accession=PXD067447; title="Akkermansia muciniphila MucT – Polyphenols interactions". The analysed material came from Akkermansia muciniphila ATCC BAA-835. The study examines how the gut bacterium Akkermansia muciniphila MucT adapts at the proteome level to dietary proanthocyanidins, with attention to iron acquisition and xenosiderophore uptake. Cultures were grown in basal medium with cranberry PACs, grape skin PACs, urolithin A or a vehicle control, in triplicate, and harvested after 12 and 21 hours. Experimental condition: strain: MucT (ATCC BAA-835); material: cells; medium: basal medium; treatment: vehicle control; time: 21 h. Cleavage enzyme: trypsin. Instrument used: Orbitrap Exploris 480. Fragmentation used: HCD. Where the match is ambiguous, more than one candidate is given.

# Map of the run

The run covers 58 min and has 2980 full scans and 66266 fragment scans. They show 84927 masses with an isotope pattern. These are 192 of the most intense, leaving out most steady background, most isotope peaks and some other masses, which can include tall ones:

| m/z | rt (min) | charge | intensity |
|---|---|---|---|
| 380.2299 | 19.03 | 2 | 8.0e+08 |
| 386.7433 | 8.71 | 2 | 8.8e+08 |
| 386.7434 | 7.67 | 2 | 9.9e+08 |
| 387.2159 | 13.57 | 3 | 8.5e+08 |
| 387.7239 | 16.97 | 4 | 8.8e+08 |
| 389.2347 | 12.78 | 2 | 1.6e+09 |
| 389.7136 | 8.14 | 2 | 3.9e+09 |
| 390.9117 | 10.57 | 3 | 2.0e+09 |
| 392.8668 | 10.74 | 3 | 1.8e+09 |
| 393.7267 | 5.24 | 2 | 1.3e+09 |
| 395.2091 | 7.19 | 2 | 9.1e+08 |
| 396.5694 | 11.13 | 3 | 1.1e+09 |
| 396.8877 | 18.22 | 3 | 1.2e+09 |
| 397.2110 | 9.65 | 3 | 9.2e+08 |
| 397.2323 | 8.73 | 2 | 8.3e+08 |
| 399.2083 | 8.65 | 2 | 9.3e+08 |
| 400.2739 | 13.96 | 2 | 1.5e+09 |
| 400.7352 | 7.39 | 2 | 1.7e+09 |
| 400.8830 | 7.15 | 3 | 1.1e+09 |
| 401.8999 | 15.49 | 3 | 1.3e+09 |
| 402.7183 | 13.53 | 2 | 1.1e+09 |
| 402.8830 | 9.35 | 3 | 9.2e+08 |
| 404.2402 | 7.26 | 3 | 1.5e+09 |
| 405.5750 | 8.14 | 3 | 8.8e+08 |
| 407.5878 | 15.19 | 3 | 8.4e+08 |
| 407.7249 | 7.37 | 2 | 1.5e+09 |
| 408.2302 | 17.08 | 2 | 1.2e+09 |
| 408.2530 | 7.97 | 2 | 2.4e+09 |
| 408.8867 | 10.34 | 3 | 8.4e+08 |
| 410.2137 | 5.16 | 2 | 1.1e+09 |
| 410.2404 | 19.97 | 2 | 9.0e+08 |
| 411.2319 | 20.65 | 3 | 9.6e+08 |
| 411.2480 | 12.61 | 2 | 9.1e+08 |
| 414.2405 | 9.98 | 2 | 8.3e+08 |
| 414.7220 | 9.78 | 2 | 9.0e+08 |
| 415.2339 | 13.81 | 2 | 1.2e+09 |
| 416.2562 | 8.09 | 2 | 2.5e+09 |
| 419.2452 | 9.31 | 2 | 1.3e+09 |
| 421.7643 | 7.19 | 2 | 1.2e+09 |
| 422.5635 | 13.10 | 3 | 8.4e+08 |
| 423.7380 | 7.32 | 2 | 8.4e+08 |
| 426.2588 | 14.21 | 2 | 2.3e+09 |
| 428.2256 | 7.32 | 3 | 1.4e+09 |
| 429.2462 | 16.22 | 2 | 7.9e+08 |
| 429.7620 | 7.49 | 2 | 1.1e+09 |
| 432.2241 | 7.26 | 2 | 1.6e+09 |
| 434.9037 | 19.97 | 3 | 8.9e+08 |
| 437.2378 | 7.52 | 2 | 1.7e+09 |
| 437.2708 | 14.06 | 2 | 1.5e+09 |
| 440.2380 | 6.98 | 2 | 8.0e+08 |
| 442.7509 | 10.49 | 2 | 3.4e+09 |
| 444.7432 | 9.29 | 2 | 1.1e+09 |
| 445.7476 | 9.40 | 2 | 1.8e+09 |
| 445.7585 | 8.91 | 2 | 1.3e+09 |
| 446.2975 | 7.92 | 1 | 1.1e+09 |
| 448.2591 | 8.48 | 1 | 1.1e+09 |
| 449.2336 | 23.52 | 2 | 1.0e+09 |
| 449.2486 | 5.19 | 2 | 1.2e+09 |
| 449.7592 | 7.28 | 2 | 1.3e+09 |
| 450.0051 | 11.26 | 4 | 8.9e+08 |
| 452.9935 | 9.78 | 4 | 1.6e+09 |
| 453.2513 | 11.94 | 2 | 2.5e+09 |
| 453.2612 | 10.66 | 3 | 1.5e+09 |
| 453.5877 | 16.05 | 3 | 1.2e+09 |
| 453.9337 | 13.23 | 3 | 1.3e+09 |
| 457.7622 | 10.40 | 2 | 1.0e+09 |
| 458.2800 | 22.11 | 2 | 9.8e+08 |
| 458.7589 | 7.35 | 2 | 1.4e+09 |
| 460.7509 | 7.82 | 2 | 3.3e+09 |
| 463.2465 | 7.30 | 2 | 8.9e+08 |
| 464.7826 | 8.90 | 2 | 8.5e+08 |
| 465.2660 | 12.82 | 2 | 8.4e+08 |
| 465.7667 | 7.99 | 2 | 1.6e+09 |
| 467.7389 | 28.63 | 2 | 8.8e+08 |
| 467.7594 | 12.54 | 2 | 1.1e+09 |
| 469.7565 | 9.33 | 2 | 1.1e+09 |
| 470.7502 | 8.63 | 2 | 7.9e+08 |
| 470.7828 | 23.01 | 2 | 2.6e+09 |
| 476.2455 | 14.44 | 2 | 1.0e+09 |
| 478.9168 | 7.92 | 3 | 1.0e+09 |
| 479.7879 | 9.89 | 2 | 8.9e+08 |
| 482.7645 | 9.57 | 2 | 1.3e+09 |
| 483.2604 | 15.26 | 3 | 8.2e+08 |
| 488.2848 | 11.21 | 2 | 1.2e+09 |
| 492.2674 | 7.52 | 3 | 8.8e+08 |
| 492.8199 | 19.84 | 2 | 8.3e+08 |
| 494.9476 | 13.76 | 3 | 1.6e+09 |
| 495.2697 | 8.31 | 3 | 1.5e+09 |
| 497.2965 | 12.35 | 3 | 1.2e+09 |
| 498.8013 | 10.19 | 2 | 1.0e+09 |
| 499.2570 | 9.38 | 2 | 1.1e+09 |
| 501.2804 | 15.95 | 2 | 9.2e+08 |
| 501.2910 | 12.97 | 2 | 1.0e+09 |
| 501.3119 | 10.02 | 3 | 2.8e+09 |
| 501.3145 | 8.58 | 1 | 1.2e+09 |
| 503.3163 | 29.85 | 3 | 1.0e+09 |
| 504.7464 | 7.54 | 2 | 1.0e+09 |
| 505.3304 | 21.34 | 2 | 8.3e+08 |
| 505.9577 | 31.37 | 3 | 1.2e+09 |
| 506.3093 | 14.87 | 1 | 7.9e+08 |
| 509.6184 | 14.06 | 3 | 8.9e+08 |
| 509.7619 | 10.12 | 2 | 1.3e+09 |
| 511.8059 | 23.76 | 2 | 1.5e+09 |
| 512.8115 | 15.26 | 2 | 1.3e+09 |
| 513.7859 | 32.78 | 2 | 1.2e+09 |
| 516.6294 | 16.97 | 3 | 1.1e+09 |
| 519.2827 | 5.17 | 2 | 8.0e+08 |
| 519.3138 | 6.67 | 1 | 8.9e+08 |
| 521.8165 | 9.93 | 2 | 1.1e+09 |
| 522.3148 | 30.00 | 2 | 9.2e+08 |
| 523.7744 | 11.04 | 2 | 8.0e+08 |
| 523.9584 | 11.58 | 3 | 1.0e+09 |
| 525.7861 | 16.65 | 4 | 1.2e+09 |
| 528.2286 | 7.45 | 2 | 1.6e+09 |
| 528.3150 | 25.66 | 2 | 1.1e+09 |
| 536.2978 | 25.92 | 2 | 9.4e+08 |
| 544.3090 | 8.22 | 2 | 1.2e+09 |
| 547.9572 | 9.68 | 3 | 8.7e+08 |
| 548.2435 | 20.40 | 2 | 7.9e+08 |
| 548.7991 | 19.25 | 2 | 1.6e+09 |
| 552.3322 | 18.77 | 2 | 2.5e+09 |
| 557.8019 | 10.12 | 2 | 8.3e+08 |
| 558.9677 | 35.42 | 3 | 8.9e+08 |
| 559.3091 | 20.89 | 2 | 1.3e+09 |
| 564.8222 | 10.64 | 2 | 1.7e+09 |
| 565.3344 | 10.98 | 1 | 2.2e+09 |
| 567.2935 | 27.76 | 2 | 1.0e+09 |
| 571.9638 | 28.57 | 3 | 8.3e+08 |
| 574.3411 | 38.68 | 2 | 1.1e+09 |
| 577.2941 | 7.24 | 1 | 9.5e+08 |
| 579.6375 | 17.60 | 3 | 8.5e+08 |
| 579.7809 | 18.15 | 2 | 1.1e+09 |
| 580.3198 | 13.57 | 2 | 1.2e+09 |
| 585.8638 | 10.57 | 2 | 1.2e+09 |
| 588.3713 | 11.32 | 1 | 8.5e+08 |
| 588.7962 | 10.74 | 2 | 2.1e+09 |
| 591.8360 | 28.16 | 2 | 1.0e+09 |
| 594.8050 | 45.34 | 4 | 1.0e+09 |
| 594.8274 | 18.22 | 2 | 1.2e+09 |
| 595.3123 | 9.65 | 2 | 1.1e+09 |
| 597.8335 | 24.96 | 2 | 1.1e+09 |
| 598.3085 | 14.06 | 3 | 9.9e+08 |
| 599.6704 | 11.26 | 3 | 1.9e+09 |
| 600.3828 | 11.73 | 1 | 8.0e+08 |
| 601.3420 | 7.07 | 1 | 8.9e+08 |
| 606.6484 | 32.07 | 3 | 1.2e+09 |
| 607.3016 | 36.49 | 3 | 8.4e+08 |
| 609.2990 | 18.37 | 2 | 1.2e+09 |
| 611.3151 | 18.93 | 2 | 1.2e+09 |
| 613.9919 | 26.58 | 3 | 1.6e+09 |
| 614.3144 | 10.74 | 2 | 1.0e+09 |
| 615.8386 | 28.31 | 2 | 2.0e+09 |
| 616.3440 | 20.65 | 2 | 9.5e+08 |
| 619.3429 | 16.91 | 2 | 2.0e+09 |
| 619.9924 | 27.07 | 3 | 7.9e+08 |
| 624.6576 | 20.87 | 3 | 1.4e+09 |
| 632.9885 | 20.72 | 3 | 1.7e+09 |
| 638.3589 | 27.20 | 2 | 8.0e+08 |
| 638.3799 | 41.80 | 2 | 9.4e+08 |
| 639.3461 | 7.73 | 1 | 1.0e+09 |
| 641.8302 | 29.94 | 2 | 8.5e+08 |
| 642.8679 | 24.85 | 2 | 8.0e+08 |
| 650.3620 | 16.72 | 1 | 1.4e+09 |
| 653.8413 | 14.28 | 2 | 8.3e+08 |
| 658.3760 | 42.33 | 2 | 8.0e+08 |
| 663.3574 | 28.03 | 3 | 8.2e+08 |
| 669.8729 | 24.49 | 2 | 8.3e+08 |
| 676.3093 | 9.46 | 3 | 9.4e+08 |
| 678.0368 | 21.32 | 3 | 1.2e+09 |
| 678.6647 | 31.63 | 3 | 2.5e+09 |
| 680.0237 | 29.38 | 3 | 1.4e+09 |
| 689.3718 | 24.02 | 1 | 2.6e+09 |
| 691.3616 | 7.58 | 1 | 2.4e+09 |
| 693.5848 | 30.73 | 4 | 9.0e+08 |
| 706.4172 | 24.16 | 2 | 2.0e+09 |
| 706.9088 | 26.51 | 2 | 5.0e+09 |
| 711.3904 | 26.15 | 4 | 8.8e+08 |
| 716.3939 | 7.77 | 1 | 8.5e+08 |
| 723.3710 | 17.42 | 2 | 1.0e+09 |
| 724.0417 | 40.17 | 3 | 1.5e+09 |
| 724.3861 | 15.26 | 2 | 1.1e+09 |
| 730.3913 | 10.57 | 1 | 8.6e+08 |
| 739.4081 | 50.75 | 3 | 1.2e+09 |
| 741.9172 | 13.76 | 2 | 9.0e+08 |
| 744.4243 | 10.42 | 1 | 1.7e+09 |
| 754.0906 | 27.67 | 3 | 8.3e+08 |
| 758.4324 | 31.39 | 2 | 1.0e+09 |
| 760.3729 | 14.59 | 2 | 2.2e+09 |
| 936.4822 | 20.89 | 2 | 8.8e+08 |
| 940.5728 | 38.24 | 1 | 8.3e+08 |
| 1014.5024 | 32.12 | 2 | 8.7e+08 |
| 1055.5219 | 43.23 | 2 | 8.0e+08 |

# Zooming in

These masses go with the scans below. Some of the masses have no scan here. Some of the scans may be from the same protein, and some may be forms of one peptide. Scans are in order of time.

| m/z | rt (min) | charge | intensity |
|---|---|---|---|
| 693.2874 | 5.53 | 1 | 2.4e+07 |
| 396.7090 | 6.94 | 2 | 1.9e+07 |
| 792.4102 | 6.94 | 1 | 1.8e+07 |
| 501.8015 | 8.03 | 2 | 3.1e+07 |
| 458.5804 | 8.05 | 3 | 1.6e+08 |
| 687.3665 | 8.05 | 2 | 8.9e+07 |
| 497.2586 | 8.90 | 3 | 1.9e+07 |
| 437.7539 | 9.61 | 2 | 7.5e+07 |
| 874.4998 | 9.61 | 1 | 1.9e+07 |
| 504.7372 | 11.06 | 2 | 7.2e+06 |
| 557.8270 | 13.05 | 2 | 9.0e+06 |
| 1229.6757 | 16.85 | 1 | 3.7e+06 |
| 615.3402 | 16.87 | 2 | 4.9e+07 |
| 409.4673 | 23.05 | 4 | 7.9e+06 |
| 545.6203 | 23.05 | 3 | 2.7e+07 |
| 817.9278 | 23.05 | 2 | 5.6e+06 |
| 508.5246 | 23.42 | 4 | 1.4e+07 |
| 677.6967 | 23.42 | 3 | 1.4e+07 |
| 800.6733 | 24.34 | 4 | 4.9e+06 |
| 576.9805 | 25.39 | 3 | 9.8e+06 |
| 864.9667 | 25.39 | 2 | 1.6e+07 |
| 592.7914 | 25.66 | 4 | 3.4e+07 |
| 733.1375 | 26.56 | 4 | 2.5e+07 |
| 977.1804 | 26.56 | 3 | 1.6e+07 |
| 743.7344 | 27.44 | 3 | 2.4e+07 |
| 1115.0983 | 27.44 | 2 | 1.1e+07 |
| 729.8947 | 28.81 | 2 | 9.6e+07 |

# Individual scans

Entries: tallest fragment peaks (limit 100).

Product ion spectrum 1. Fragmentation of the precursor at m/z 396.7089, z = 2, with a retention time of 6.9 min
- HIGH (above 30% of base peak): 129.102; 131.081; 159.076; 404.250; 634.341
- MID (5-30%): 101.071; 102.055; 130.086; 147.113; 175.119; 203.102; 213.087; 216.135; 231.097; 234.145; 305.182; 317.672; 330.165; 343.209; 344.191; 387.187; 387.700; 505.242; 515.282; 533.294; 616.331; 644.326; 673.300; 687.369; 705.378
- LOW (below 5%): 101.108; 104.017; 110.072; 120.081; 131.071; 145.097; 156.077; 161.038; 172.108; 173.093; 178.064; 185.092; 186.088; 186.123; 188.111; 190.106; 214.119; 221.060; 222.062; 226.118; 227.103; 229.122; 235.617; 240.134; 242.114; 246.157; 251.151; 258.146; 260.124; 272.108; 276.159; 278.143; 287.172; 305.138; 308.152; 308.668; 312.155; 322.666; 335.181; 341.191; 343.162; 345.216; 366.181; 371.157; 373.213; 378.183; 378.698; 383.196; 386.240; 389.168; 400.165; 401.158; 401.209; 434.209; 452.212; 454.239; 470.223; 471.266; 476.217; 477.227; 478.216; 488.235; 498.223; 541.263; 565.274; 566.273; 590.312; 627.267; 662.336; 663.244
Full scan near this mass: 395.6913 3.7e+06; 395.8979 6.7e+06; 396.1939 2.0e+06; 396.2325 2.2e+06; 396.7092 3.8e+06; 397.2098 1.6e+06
Possible identities:
* SATEVASK, probability 99%
From: Uncharacterized protein (Amuc_1230, B2URH0)
Explained peaks: 147.113 y1 | 234.145 y2 | 305.182 y3 | 404.250 y4 | 533.294 y5 | 634.341 y6 | 317.672 y6^2 | 705.378 y7 | 159.076 b2 | 260.124 b3 | 389.168 b4 | 488.235 b5 | 129.102 y1-H2O | 130.086 y1-NH3 | 216.135 y2-H2O | 287.172 y3-H2O | 386.240 y4-H2O | 515.282 y5-H2O | 258.146 y5-H2O^2 | 616.331 y6-H2O | 308.668 y6-H2O^2 | 687.369 y7-H2O | 344.191 y7-H2O^2 | 242.114 b3-H2O | 371.157 b4-H2O | 470.223 b5-H2O | 541.263 b6-H2O | 131.081 a2 | 387.700 prec-H2O^2 | 145.097 internal-AT-CO | 173.093 internal-AT | 203.102 internal-TE-CO | 213.087 internal-TE-H2O | 231.097 internal-TE | 312.155 internal-TEV-H2O | 330.165 internal-TEV | 387.187 internal-EVAS | 101.108 K immonium | 102.055 E immonium

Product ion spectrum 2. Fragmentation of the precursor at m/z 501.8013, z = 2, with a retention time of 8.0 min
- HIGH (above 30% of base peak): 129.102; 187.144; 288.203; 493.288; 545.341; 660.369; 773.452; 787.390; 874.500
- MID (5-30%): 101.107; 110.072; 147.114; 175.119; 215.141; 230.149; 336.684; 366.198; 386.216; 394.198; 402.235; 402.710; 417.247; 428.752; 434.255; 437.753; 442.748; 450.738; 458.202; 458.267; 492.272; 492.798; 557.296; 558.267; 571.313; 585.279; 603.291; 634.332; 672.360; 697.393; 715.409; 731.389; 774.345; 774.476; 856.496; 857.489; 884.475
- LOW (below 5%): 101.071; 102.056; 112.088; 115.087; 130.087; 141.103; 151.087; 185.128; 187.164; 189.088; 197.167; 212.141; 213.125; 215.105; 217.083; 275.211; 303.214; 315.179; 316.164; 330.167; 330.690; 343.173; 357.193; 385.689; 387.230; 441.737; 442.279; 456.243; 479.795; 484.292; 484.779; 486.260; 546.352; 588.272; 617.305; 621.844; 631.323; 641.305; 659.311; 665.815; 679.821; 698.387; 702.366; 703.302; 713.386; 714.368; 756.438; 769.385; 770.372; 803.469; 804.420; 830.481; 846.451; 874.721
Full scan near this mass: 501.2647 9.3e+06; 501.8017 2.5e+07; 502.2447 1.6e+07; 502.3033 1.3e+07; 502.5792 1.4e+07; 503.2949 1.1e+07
Possible identities:
* KTLDKEIR, probability 99%
From: Uncharacterized protein (Amuc_1230, B2URH0)
Explained peaks: 175.119 y1 | 288.203 y2 | 417.247 y3 | 545.341 y4 | 660.369 y5 | 330.690 y5^2 | 773.452 y6 | 387.230 y6^2 | 874.500 y7 | 437.753 y7^2 | 230.149 b2 | 458.267 b4 | 715.409 b6 | 856.496 y7-H2O | 428.752 y7-H2O^2 | 212.141 b2-H2O | 213.125 b2-NH3 | 697.393 b6-H2O | 101.107 a1 | 492.798 prec-H2O^2 | 493.288 prec-NH3^2 | 486.260 internal-LDKE | 102.056 E immonium | 112.088 R-NH3 immonium
Likely also present: TLDTHMKR, 2+, precursor 501.26. Ions: 215.141 b2 | 303.214 y2 | 330.167 b3 | 434.255 y3 | 571.313 y4 | 672.360 y5 | 787.390 y6

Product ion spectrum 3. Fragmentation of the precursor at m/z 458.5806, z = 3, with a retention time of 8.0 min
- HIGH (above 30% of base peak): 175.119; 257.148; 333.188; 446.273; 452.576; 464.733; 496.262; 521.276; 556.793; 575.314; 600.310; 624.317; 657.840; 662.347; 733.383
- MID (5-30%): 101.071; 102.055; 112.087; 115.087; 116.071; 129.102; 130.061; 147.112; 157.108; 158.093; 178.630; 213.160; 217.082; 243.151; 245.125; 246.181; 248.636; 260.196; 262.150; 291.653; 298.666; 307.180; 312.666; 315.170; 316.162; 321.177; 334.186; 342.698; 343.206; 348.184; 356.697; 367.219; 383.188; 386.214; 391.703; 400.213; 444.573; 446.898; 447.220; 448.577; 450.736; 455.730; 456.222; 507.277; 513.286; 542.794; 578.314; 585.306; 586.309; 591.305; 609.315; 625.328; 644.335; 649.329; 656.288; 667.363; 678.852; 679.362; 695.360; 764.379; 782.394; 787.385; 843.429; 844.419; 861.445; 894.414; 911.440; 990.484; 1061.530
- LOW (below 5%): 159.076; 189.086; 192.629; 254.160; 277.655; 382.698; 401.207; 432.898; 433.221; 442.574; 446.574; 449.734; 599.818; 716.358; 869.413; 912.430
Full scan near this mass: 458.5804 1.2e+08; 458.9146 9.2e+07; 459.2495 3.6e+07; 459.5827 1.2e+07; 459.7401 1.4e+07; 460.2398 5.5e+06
Possible identities:
* RRAEQASELASR, probability 99%
From: Uncharacterized protein (Amuc_1230, B2URH0)
Explained peaks: 175.119 y1 | 262.150 y2 | 333.188 y3 | 446.273 y4 | 575.314 y5 | 662.347 y6 | 733.383 y7 | 861.445 y8 | 990.484 y9 | 1061.530 y10 | 609.315 y11^2 | 157.108 b2^2 | 192.629 b3^2 | 513.286 b4 | 257.148 b4^2 | 321.177 b5^2 | 356.697 b6^2 | 400.213 b7^2 | 464.733 b8^2 | 521.276 b9^2 | 556.793 b10^2 | 600.310 b11^2 | 158.093 y1-NH3 | 245.125 y2-NH3 | 316.162 y3-NH3 | 644.335 y6-H2O | 716.358 y7-NH3 | 843.429 y8-H2O | 844.419 y8-NH3 | 367.219 b3-NH3 | 496.262 b4-NH3 | 248.636 b4-NH3^2 | 624.317 b5-NH3 | 312.666 b5-NH3^2 | 695.360 b6-NH3 | 348.184 b6-NH3^2 | 782.394 b7-NH3 | 391.703 b7-NH3^2 | 911.440 b8-NH3 | 455.730 b8-H2O^2 | 456.222 b8-NH3^2 | 591.305 b11-H2O^2 | 452.576 prec-H2O^3 | 159.076 internal-AS | 189.086 internal-SE-CO | 217.082 internal-SE | 101.071 Q immonium | 102.055 E immonium | 112.087 R-NH3 immonium

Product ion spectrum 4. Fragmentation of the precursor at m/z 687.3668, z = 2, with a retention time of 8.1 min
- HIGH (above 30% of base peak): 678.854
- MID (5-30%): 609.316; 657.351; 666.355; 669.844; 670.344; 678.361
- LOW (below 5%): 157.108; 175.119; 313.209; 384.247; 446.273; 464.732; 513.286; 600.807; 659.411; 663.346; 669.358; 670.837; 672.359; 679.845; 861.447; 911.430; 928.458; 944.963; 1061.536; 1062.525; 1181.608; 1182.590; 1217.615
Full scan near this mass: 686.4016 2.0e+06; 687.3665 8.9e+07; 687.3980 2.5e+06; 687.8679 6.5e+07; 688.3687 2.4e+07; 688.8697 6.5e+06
The same neutral mass as scan 3, in a different charge state and at about the same time. Shared peaks include scan 3's b4, b8^2, y1, y4, y8, y10 and y11^2.
Possible identities:
* RRAEQASELASR, probability 99%
From: Uncharacterized protein (Amuc_1230, B2URH0)
Explained peaks: 175.119 y1 | 446.273 y4 | 861.447 y8 | 1061.536 y10 | 1217.615 y11 | 609.316 y11^2 | 313.209 b2 | 384.247 b3 | 513.286 b4 | 928.458 b8 | 464.732 b8^2 | 157.108 y1-H2O | 600.807 y11-NH3^2 | 911.430 b8-NH3 | 1181.608 b11-H2O | 1182.590 b11-NH3 | 678.361 prec-H2O^2 | 678.854 prec-NH3^2

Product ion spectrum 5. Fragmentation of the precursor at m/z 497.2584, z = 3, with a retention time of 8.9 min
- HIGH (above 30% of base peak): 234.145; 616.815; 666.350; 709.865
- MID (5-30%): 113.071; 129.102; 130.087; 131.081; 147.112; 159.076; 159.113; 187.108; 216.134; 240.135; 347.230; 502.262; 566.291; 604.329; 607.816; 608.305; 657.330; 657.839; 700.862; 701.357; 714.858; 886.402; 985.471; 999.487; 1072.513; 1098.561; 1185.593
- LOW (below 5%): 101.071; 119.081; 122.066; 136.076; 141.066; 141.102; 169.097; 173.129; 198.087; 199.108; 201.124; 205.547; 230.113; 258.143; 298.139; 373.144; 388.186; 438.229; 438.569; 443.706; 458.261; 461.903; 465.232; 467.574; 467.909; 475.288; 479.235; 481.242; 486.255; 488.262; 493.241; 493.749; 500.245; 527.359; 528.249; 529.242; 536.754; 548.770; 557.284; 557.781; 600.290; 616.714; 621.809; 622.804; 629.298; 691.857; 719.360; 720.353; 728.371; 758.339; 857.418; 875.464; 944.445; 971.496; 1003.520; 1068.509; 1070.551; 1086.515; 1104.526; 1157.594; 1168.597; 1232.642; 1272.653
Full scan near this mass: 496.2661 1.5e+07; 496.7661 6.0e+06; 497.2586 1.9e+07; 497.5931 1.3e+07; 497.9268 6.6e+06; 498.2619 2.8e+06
Possible identities:
* ASVTQQRDEQLSK, probability 99%
From: Uncharacterized protein (Amuc_1230, B2URH0)
Explained peaks: 147.112 y1 | 234.145 y2 | 347.230 y3 | 475.288 y4 | 604.329 y5 | 719.360 y6 | 875.464 y7 | 438.229 y7^2 | 1003.520 y8 | 502.262 y8^2 | 566.291 y9^2 | 616.815 y10^2 | 666.350 y11^2 | 709.865 y12^2 | 159.076 b2 | 258.143 b3 | 129.102 y1-H2O | 130.087 y1-NH3 | 216.134 y2-H2O | 458.261 y4-NH3 | 493.749 y8-NH3^2 | 557.284 y9-H2O^2 | 557.781 y9-NH3^2 | 607.816 y10-H2O^2 | 608.305 y10-NH3^2 | 657.839 y11-NH3^2 | 700.862 y12-H2O^2 | 141.066 b2-H2O | 240.135 b3-H2O | 131.081 a2 | 159.113 internal-SV-CO | 169.097 internal-SV-H2O | 173.129 internal-VT-CO | 187.108 internal-SV | 201.124 internal-VT | 230.113 internal-TQ | 528.249 internal-QQRD | 101.071 Q immonium | 701.357 y12-H2O^2 13C

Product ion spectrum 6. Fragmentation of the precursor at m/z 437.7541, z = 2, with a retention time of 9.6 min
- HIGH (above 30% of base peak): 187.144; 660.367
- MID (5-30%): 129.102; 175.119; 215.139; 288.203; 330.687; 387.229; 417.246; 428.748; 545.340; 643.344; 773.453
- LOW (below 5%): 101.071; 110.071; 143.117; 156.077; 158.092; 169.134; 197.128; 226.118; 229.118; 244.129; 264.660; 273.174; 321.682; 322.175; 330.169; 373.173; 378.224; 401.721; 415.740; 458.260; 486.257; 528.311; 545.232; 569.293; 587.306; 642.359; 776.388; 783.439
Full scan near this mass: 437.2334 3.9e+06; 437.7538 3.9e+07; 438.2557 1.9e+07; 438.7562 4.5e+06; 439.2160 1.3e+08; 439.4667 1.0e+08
Compared with scan 2, this peptide measures about 128.09 Da lighter. Shared peaks include that scan's y1, y2, y3, y4, y5, y5^2, y6 and y6^2. Moved by the same mass: scan 2's b4 to 330.169 (b3 here), b6 to 587.306 (b5 here).
Possible identities:
* TLDKEIR, probability 99%
From: Uncharacterized protein (Amuc_1230, B2URH0)
Explained peaks: 175.119 y1 | 288.203 y2 | 417.246 y3 | 545.340 y4 | 273.174 y4^2 | 660.367 y5 | 330.687 y5^2 | 773.453 y6 | 387.229 y6^2 | 215.139 b2 | 330.169 b3 | 458.260 b4 | 587.306 b5 | 158.092 y1-NH3 | 528.311 y4-NH3 | 264.660 y4-NH3^2 | 642.359 y5-H2O | 643.344 y5-NH3 | 321.682 y5-H2O^2 | 322.175 y5-NH3^2 | 378.224 y6-H2O^2 | 197.128 b2-H2O | 569.293 b5-H2O | 187.144 a2 | 428.748 prec-H2O^2 | 229.118 internal-LD | 244.129 internal-DK | 373.173 internal-DKE | 486.257 internal-LDKE

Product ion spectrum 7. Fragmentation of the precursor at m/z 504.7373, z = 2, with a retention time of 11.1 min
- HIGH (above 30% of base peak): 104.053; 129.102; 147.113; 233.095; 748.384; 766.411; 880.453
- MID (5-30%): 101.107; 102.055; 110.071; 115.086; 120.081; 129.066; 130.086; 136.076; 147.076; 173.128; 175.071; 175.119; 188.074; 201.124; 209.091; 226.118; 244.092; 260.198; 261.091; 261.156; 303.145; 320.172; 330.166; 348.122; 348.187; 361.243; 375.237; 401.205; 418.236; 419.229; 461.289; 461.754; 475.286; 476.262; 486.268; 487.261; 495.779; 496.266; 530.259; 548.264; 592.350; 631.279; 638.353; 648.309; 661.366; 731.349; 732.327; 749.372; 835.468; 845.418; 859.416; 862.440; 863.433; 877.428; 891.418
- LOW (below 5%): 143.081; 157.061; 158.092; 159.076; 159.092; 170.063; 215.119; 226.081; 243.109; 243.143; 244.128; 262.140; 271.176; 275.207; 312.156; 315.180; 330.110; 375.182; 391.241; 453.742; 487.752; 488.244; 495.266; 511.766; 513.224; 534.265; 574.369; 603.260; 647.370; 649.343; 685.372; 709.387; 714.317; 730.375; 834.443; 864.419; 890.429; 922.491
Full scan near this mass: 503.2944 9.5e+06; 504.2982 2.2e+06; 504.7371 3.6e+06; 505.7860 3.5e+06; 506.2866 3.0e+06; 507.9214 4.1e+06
Possible identities:
* MESLEASNK, probability 99%
From: Uncharacterized protein (Amuc_1230, B2URH0)
Explained peaks: 147.113 y1 | 261.156 y2 | 348.187 y3 | 419.229 y4 | 548.264 y5 | 748.384 y7 | 877.428 y8 | 261.091 b2 | 348.122 b3 | 129.102 y1-H2O | 130.086 y1-NH3 | 243.143 y2-H2O | 244.128 y2-NH3 | 530.259 y5-H2O | 730.375 y7-H2O | 859.416 y8-H2O | 330.110 b3-H2O | 233.095 a2 | 312.156 internal-ESL-H2O | 330.166 internal-ESL | 401.205 internal-SLEA | 101.107 K immonium | 102.055 E immonium | 104.053 M immonium

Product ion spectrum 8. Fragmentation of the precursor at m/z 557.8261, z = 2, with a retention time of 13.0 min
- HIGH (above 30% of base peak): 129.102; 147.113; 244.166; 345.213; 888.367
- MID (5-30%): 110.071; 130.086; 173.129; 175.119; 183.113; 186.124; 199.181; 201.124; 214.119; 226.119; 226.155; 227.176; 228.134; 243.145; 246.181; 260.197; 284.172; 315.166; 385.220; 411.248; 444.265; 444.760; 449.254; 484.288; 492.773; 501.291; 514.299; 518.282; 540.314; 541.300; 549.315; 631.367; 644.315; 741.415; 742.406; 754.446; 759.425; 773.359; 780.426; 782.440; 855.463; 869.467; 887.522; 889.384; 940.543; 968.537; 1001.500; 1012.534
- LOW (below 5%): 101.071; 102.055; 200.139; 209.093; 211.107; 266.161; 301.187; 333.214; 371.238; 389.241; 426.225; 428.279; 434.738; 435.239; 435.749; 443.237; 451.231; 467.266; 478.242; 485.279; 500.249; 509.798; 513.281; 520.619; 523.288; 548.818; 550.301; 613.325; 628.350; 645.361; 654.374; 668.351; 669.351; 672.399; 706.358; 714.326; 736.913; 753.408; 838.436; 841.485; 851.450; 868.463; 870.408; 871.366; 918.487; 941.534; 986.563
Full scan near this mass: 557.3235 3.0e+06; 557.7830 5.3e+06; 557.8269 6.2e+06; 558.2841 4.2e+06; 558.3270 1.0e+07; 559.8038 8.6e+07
Possible identities:
* INKQIEELK, probability 99%
From: Uncharacterized protein (Amuc_1230, B2URH0)
Explained peaks: 147.113 y1 | 260.197 y2 | 389.241 y3 | 518.282 y4 | 631.367 y5 | 759.425 y6 | 887.522 y7 | 444.265 y7^2 | 228.134 b2 | 484.288 b4 | 855.463 b7 | 968.537 b8 | 129.102 y1-H2O | 130.086 y1-NH3 | 741.415 y6-H2O | 742.406 y6-NH3 | 435.749 y7-NH3^2 | 492.773 y8-NH3^2 | 211.107 b2-NH3 | 467.266 b4-NH3 | 838.436 b7-NH3 | 200.139 a2 | 940.543 a8 | 548.818 prec-H2O^2 | 549.315 prec-NH3^2 | 101.071 Q immonium | 102.055 E immonium
Likely also present: ILDEMQTHK, 2+, precursor 557.78. Ions: 227.176 b2 | 284.172 y2 | 385.220 y3 | 513.281 y4 | 644.315 y5 | 773.359 y6

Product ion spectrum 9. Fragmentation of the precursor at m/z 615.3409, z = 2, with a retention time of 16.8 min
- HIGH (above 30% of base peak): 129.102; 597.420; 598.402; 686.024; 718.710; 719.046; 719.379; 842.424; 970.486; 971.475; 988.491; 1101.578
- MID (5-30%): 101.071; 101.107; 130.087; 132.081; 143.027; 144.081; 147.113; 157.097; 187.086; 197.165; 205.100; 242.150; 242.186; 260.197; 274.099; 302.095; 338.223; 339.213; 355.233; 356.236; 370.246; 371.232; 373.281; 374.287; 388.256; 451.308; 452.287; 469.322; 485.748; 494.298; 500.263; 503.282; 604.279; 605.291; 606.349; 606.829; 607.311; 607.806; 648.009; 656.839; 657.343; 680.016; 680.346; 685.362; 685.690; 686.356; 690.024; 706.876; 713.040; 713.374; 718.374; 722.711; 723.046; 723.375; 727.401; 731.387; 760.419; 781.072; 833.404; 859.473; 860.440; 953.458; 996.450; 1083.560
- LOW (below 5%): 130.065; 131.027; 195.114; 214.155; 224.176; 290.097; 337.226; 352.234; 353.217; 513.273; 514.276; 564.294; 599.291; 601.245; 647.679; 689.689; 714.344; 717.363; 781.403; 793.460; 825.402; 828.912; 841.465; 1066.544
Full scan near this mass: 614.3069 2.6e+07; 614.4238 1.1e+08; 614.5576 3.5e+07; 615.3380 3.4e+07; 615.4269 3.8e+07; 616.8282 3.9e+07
Possible identities:
* KLQEDIDQIK, probability 99%
From: Uncharacterized protein (Amuc_1230, B2URH0)
Explained peaks: 147.113 y1 | 260.197 y2 | 388.256 y3 | 503.282 y4 | 731.387 y6 | 860.440 y7 | 988.491 y8 | 1101.578 y9 | 242.186 b2 | 370.246 b3 | 727.401 b6 | 842.424 b7 | 970.486 b8 | 485.748 b8^2 | 1083.560 b9 | 129.102 y1-H2O | 130.087 y1-NH3 | 371.232 y3-NH3 | 713.374 y6-H2O | 971.475 y8-NH3 | 224.176 b2-H2O | 352.234 b3-H2O | 353.217 b3-NH3 | 825.402 b7-NH3 | 953.458 b8-NH3 | 1066.544 b9-NH3 | 101.107 a1 | 606.829 prec-NH3^2 | 101.071 Q immonium

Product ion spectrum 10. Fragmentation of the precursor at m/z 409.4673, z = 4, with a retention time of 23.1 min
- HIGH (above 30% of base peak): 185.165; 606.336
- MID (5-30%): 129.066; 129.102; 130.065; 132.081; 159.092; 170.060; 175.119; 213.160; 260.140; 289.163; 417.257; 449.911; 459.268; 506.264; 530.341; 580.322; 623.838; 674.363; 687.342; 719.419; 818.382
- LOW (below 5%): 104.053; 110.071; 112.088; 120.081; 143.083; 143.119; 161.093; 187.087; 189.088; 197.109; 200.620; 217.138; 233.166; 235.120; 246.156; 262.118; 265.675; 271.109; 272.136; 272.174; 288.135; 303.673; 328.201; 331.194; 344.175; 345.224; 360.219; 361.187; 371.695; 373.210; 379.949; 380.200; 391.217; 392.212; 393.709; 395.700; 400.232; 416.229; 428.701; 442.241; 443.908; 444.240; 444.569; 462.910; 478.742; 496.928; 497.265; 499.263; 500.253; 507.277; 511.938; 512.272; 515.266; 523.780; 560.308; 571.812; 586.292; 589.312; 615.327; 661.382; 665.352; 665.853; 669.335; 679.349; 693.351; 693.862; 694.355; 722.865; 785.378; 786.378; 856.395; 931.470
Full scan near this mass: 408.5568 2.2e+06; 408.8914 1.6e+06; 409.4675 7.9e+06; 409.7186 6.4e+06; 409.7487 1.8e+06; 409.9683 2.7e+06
Possible identities:
* TWTSLRNDMIKNR, probability 99%
From: Uncharacterized protein (Amuc_1230, B2URH0)
Explained peaks: 175.119 y1 | 289.163 y2 | 417.257 y3 | 530.341 y4 | 265.675 y4^2 | 661.382 y5 | 331.194 y5^2 | 523.780 y8^2 | 580.322 y9^2 | 623.838 y10^2 | 416.229 y10^3 | 674.363 y11^2 | 449.911 y11^3 | 511.938 y12^3 | 288.135 b2 | 272.136 y2-NH3 | 400.232 y3-NH3 | 200.620 y3-NH3^2 | 515.266 y8-NH3^2 | 571.812 y9-NH3^2 | 615.327 y10-NH3^2 | 665.352 y11-H2O^2 | 665.853 y11-NH3^2 | 260.140 a2 | 361.187 a3 | 499.263 internal-LRND | 104.053 M immonium | 112.088 R-NH3 immonium | 159.092 W immonium | 512.272 y12^3 13C
Likely also present: VIFNVAR, 2+, precursor 409.75. Ions: 213.160 b2 | 246.156 y2 | 345.224 y3 | 459.268 y4 | 606.336 y5 | 719.419 y6

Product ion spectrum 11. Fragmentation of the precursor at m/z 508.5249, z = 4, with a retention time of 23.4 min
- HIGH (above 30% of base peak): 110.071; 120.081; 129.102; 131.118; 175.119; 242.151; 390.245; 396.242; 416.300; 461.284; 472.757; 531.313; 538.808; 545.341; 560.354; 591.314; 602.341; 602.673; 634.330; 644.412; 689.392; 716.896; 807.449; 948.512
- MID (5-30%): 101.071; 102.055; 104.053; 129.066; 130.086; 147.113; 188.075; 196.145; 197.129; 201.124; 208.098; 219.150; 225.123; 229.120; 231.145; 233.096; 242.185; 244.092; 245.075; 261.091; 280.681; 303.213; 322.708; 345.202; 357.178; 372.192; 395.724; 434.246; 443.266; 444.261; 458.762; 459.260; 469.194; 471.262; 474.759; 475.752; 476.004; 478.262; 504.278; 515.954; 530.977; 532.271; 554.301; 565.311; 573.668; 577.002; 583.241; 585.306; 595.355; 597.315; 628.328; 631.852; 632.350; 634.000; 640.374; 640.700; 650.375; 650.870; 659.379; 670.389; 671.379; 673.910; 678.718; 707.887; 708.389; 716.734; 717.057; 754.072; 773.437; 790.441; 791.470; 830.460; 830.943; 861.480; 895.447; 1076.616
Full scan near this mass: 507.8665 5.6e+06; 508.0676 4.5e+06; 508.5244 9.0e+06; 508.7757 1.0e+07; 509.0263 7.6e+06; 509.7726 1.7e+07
Possible identities:
* LQEDIDQIKSATEVASKR, probability 99%
From: Uncharacterized protein (Amuc_1230, B2URH0)
Explained peaks: 175.119 y1 | 303.213 y2 | 390.245 y3 | 461.284 y4 | 231.145 y4^2 | 560.354 y5 | 280.681 y5^2 | 689.392 y6 | 345.202 y6^2 | 790.441 y7 | 395.724 y7^2 | 861.480 y8 | 948.512 y9 | 474.759 y9^2 | 1076.616 y10 | 538.808 y10^2 | 595.355 y11^2 | 659.379 y12^2 | 716.896 y13^2 | 478.262 y13^3 | 773.437 y14^2 | 515.954 y14^3 | 830.943 y15^2 | 554.301 y15^3 | 597.315 y16^3 | 242.151 b2 | 443.266 y4-H2O | 444.261 y4-NH3 | 671.379 y6-H2O | 650.375 y12-H2O^2 | 650.870 y12-NH3^2 | 707.887 y13-H2O^2 | 708.389 y13-NH3^2 | 225.123 b2-NH3 | 469.194 b4-NH3 | 357.178 internal-IDQ | 101.071 Q immonium | 102.055 E immonium

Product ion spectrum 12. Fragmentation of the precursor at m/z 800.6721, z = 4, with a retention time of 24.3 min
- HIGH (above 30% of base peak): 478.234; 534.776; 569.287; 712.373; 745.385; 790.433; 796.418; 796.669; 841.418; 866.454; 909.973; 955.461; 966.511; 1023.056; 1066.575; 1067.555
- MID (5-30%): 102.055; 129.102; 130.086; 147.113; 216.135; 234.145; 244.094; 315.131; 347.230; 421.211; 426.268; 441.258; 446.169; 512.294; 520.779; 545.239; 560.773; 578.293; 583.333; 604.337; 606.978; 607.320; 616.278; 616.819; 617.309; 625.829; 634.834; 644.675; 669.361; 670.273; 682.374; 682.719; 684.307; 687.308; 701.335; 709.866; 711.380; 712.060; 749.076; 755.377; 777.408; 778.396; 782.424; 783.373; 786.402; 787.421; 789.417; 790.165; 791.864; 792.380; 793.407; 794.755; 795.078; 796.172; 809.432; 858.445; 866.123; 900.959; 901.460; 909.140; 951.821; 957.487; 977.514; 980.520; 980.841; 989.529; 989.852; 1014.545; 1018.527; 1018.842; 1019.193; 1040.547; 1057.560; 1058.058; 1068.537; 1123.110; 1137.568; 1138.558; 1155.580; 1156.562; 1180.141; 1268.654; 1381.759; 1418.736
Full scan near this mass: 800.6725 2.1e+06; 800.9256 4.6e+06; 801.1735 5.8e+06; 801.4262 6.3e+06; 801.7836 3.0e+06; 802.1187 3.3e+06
Relative to scan 5, the neutral mass is about 1709.91 Da heavier. Recurring here: scan 5's y1, y2, y3, y5, y10^2 and y12^2.
Possible identities:
* NRGLAAEENLSLISNKASVTQQRDEQLSK, probability 99%
From: Uncharacterized protein (Amuc_1230, B2URH0)
Explained peaks: 147.113 y1 | 234.145 y2 | 347.230 y3 | 604.337 y5 | 616.819 y10^2 | 1418.736 y12 | 709.866 y12^2 | 745.385 y13^2 | 809.432 y14^2 | 866.454 y15^2 | 909.973 y16^2 | 606.978 y16^3 | 966.511 y17^2 | 644.675 y17^3 | 1023.056 y18^2 | 682.374 y18^3 | 1066.575 y19^2 | 711.380 y19^3 | 1123.110 y20^2 | 749.076 y20^3 | 1180.141 y21^2 | 441.258 b4 | 512.294 b5 | 583.333 b6 | 712.373 b7 | 841.418 b8 | 421.211 b8^2 | 955.461 b9 | 478.234 b9^2 | 1068.537 b10 | 534.776 b10^2 | 1155.580 b11 | 578.293 b11^2 | 1268.654 b12 | 634.834 b12^2 | 1381.759 b13 | 866.123 b24^3 | 909.140 b25^3 | 951.821 b26^3 | 989.529 b27^3 | 1018.527 b28^3 | 129.102 y1-H2O | 130.086 y1-NH3 | 216.135 y2-H2O | 858.445 y7-NH3 | 900.959 y16-H2O^2 | 901.460 y16-NH3^2 | 1014.545 y18-NH3^2 | 1057.560 y19-H2O^2 | 1058.058 y19-NH3^2 | 1137.568 b11-H2O | 1138.558 b11-NH3 | 569.287 b11-H2O^2 | 625.829 b12-H2O^2 | 1040.547 a10 | 796.172 prec-H2O^4 | 796.418 prec-NH3^4 | 244.094 internal-EN | 102.055 E immonium | 796.669 prec-NH3^4 13C

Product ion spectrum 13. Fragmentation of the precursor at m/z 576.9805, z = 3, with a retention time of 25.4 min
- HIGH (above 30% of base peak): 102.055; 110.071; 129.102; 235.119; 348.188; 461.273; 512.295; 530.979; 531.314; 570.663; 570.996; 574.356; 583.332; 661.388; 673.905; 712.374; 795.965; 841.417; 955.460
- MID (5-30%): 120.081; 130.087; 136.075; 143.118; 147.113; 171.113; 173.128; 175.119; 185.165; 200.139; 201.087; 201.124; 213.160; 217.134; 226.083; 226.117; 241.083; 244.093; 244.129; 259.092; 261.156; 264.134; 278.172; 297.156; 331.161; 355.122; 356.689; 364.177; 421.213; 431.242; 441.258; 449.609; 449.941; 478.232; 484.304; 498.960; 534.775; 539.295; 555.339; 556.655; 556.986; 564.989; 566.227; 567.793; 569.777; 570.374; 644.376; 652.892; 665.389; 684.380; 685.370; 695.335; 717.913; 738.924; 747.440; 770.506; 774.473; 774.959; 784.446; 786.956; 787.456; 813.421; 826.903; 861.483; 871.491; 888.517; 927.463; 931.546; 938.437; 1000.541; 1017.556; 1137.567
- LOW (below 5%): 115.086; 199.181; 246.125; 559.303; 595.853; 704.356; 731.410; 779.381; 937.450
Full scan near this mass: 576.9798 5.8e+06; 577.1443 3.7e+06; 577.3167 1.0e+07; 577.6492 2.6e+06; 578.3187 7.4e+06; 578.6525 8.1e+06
Against scan 12, the neutral mass is about 1470.74 Da lighter. Recurring here: that scan's b6, b7, b8, b8^2, b9, b9^2, b10^2 and y1.
Possible identities:
* NRGLAAEENLSLISNK, probability 99%
From: Uncharacterized protein (Amuc_1230, B2URH0)
Explained peaks: 147.113 y1 | 261.156 y2 | 348.188 y3 | 461.273 y4 | 574.356 y5 | 661.388 y6 | 774.473 y7 | 888.517 y8 | 1017.556 y9 | 441.258 b4 | 512.295 b5 | 583.332 b6 | 712.374 b7 | 356.689 b7^2 | 841.417 b8 | 421.213 b8^2 | 955.460 b9 | 478.232 b9^2 | 534.775 b10^2 | 129.102 y1-H2O | 130.087 y1-NH3 | 244.129 y2-NH3 | 331.161 y3-NH3 | 871.491 y8-NH3 | 937.450 b9-H2O | 938.437 b9-NH3 | 1137.567 b11-H2O | 569.777 b11-NH3^2 | 555.339 a6 | 684.380 a7 | 813.421 a8 | 927.463 a9 | 143.118 internal-GL-CO | 171.113 internal-GL | 173.128 internal-LS-CO | 201.087 internal-AE | 201.124 internal-LS | 226.083 internal-EN-H2O | 241.083 internal-EE-H2O | 244.093 internal-EN | 259.092 internal-EE | 102.055 E immonium

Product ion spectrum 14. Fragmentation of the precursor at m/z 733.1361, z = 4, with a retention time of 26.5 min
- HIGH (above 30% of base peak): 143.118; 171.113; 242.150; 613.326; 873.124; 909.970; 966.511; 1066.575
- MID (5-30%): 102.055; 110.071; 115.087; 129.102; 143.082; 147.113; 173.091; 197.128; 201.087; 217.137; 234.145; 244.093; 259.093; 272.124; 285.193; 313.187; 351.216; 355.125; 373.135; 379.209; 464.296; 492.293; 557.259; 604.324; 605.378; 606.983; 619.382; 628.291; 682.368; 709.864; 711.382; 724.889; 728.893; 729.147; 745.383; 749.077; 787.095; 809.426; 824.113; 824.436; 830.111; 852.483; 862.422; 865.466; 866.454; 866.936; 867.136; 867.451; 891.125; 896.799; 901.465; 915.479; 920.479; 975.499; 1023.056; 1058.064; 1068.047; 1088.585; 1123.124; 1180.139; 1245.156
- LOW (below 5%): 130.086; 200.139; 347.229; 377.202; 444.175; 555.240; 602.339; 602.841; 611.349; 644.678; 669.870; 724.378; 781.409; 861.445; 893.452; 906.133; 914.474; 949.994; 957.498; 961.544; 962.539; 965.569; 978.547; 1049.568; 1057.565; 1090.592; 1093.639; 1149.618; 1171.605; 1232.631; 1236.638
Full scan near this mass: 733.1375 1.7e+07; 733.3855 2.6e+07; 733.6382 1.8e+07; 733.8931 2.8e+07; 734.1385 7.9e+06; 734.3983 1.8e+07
Compared with scan 12, the neutral mass is about 270.14 Da lighter. Shared peaks include that scan's y17^3, y18^2, y18^3, y19^2, y19^3, y20^2, y20^3 and y21^2. Shifted by that mass: that scan's b4 to 171.113 (b2 here), b5 to 242.150 (b3 here), b6 to 313.187 (b4 here).
Possible identities:
* GLAAEENLSLISNKASVTQQRDEQLSK, probability 99%
From: Uncharacterized protein (Amuc_1230, B2URH0)
Explained peaks: 147.113 y1 | 234.145 y2 | 347.229 y3 | 604.324 y5 | 1232.631 y10 | 709.864 y12^2 | 745.383 y13^2 | 809.426 y14^2 | 866.454 y15^2 | 909.970 y16^2 | 606.983 y16^3 | 966.511 y17^2 | 644.678 y17^3 | 1023.056 y18^2 | 682.368 y18^3 | 1066.575 y19^2 | 711.382 y19^3 | 1123.124 y20^2 | 749.077 y20^3 | 1180.139 y21^2 | 787.095 y21^3 | 830.111 y22^3 | 873.124 y23^3 | 896.799 y24^3 | 920.479 y25^3 | 171.113 b2 | 242.150 b3 | 313.187 b4 | 129.102 y1-H2O | 130.086 y1-NH3 | 901.465 y16-NH3^2 | 957.498 y17-H2O^2 | 1057.565 y19-H2O^2 | 1058.064 y19-NH3^2 | 143.118 a2 | 285.193 a4 | 115.087 internal-AA-CO | 143.082 internal-AA | 173.091 internal-AE-CO | 200.139 internal-KA | 201.087 internal-AE | 244.093 internal-EN | 259.093 internal-EE | 272.124 internal-AAE | 355.125 internal-EEN-H2O | 373.135 internal-EEN | 444.175 internal-AEEN | 102.055 E immonium
Likely also present: AGIHIINLEETEK, 2+, precursor 733.90. Ions: 377.202 y3 | 379.209 b4 | 492.293 b5 | 605.378 b6 | 862.422 y7 | 961.544 b9 | 975.499 y8 | 1088.585 y9 | 1090.592 b10

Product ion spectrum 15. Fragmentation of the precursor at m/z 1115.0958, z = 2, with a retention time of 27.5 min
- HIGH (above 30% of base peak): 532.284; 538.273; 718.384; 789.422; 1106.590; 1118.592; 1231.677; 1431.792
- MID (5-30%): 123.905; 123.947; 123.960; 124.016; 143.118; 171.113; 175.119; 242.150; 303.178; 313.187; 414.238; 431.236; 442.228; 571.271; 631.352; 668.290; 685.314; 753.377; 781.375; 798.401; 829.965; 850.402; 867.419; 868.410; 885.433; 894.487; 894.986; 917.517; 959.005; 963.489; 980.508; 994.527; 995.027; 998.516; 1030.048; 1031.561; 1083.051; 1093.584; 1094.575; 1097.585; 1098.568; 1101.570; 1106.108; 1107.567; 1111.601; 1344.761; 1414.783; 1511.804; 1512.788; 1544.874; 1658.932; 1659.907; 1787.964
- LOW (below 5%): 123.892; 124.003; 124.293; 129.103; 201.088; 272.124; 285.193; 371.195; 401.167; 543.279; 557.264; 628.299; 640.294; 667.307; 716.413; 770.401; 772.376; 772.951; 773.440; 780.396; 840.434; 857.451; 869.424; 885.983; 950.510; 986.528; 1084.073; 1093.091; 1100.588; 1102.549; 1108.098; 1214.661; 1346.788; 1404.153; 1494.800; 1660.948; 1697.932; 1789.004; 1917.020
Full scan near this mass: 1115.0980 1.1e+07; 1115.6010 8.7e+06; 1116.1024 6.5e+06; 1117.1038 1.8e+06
Relative to scan 14, this peptide measures about 700.34 Da lighter. Recurring here: that scan's b2, b3 and b4. Shifted by that mass, divided by the ion's charge: scan 14's y10 to 532.284 (y4 here), y21^2 to 829.965 (y15^2 here).
Possible identities:
* GLAAEENLSLISNKASVTQQR, probability 99%
From: Uncharacterized protein (Amuc_1230, B2URH0)
Explained peaks: 175.119 y1 | 303.178 y2 | 431.236 y3 | 532.284 y4 | 631.352 y5 | 718.384 y6 | 789.422 y7 | 917.517 y8 | 1031.561 y9 | 1118.592 y10 | 1231.677 y11 | 1344.761 y12 | 1431.792 y13 | 1544.874 y14 | 1658.932 y15 | 829.965 y15^2 | 1787.964 y16 | 894.487 y16^2 | 1917.020 y17 | 959.005 y17^2 | 994.527 y18^2 | 1030.048 y19^2 | 171.113 b2 | 242.150 b3 | 313.187 b4 | 442.228 b5 | 571.271 b6 | 685.314 b7 | 798.401 b8 | 885.433 b9 | 998.516 b10 | 1111.601 b11 | 1511.804 b15 | 1100.588 y10-H2O | 1101.570 y10-NH3 | 667.307 b7-H2O | 668.290 b7-NH3 | 780.396 b8-H2O | 781.375 b8-NH3 | 867.419 b9-H2O | 868.410 b9-NH3 | 980.508 b10-H2O | 1093.584 b11-H2O | 1094.575 b11-NH3 | 143.118 a2 | 285.193 a4 | 414.238 a5 | 543.279 a6 | 770.401 a8 | 1106.590 prec-NH3^2 | 201.088 internal-AE | 272.124 internal-AAE | 401.167 internal-AAEE | 894.986 y16^2 13C | 995.027 y18^2 13C

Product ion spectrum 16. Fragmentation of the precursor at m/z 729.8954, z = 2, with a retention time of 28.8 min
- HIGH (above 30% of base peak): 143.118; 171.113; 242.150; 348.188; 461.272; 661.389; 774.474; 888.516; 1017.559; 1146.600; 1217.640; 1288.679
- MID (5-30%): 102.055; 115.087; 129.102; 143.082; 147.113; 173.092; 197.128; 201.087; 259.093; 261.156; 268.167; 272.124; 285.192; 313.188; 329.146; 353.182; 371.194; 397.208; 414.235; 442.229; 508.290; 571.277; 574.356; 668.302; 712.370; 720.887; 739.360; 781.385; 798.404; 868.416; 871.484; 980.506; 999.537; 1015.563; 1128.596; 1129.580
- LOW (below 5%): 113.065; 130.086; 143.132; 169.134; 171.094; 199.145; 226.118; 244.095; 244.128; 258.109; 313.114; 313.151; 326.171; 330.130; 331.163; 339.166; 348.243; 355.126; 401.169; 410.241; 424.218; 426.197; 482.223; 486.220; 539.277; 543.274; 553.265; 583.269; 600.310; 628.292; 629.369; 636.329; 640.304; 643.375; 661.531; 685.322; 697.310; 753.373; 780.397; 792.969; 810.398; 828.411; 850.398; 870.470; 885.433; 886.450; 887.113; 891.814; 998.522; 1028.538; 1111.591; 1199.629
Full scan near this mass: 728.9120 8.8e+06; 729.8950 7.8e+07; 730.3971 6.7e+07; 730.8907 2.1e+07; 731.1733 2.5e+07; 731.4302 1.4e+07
Relative to scan 13, this peptide measures about 270.14 Da lighter. The peaks in common include scan 13's y2, y3, y4, y5, y6, y7, y8 and y9. Moved by the same mass: scan 13's b4 to 171.113 (b2 here), b5 to 242.150 (b3 here), b6 to 313.188 (b4 here), b7 to 442.229 (b5 here), b8 to 571.277 (b6 here).
Possible identities:
* GLAAEENLSLISNK, probability 99%
From: Uncharacterized protein (Amuc_1230, B2URH0)
Explained peaks: 147.113 y1 | 261.156 y2 | 348.188 y3 | 461.272 y4 | 574.356 y5 | 661.389 y6 | 774.474 y7 | 888.516 y8 | 1017.559 y9 | 1146.600 y10 | 1217.640 y11 | 1288.679 y12 | 171.113 b2 | 242.150 b3 | 313.188 b4 | 442.229 b5 | 571.277 b6 | 685.322 b7 | 798.404 b8 | 885.433 b9 | 998.522 b10 | 1111.591 b11 | 129.102 y1-H2O | 130.086 y1-NH3 | 244.128 y2-NH3 | 331.163 y3-NH3 | 643.375 y6-H2O | 871.484 y8-NH3 | 1128.596 y10-H2O | 1129.580 y10-NH3 | 1199.629 y11-H2O | 636.329 y12-NH3^2 | 424.218 b5-H2O | 553.265 b6-H2O | 780.397 b8-H2O | 980.506 b10-H2O | 143.118 a2 | 285.192 a4 | 414.235 a5 | 543.274 a6 | 720.887 prec-H2O^2 | 115.087 internal-AA-CO | 143.082 internal-AA | 173.092 internal-AE-CO | 201.087 internal-AE | 244.095 internal-EN | 259.093 internal-EE | 272.124 internal-AAE | 330.130 internal-AEE | 401.169 internal-AAEE | 486.220 internal-EENL | 102.055 E immonium

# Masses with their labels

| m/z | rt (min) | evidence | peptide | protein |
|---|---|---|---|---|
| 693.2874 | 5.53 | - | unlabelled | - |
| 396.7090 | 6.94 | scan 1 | SATEVASK | Uncharacterized protein (B2URH0) |
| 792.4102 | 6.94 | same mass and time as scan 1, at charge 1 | SATEVASK | Uncharacterized protein (B2URH0) |
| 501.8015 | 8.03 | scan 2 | KTLDKEIR | Uncharacterized protein (B2URH0) |
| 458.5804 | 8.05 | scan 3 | RRAEQASELASR | Uncharacterized protein (B2URH0) |
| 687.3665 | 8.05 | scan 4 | RRAEQASELASR | Uncharacterized protein (B2URH0) |
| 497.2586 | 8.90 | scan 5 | ASVTQQRDEQLSK | Uncharacterized protein (B2URH0) |
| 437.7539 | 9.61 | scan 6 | TLDKEIR | Uncharacterized protein (B2URH0) |
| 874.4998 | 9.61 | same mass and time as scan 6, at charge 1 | TLDKEIR | Uncharacterized protein (B2URH0) |
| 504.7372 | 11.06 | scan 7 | MESLEASNK | Uncharacterized protein (B2URH0) |
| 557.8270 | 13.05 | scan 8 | INKQIEELK | Uncharacterized protein (B2URH0) |
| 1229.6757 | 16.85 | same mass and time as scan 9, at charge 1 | KLQEDIDQIK | Uncharacterized protein (B2URH0) |
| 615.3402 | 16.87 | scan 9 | KLQEDIDQIK | Uncharacterized protein (B2URH0) |
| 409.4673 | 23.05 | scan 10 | TWTSLRNDMIKNR | Uncharacterized protein (B2URH0) |
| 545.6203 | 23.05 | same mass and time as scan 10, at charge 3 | TWTSLRNDMIKNR | Uncharacterized protein (B2URH0) |
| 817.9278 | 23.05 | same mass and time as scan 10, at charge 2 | TWTSLRNDMIKNR | Uncharacterized protein (B2URH0) |
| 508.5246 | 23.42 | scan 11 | LQEDIDQIKSATEVASKR | Uncharacterized protein (B2URH0) |
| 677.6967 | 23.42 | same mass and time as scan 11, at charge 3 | LQEDIDQIKSATEVASKR | Uncharacterized protein (B2URH0) |
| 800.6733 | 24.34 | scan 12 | NRGLAAEENLSLISNKASVTQQRDEQLSK | Uncharacterized protein (B2URH0) |
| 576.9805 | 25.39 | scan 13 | NRGLAAEENLSLISNK | Uncharacterized protein (B2URH0) |
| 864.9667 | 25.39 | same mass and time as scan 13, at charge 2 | NRGLAAEENLSLISNK | Uncharacterized protein (B2URH0) |
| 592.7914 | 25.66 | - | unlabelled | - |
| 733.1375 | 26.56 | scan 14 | GLAAEENLSLISNKASVTQQRDEQLSK | Uncharacterized protein (B2URH0) |
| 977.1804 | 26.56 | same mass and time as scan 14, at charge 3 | GLAAEENLSLISNKASVTQQRDEQLSK | Uncharacterized protein (B2URH0) |
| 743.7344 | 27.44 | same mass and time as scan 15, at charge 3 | GLAAEENLSLISNKASVTQQR | Uncharacterized protein (B2URH0) |
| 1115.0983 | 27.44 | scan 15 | GLAAEENLSLISNKASVTQQR | Uncharacterized protein (B2URH0) |
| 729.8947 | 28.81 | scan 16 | GLAAEENLSLISNK | Uncharacterized protein (B2URH0) |

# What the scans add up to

- Scans 1, 2, 3, 4, 5, 6, 7, 8, 9, 10, 11, 12, 13, 14, 15 and 16: 15 peptides of Uncharacterized protein (Amuc_1230, B2URH0). These scans cover residues 43-90, 108-116 and 134-172 of its 271 residues.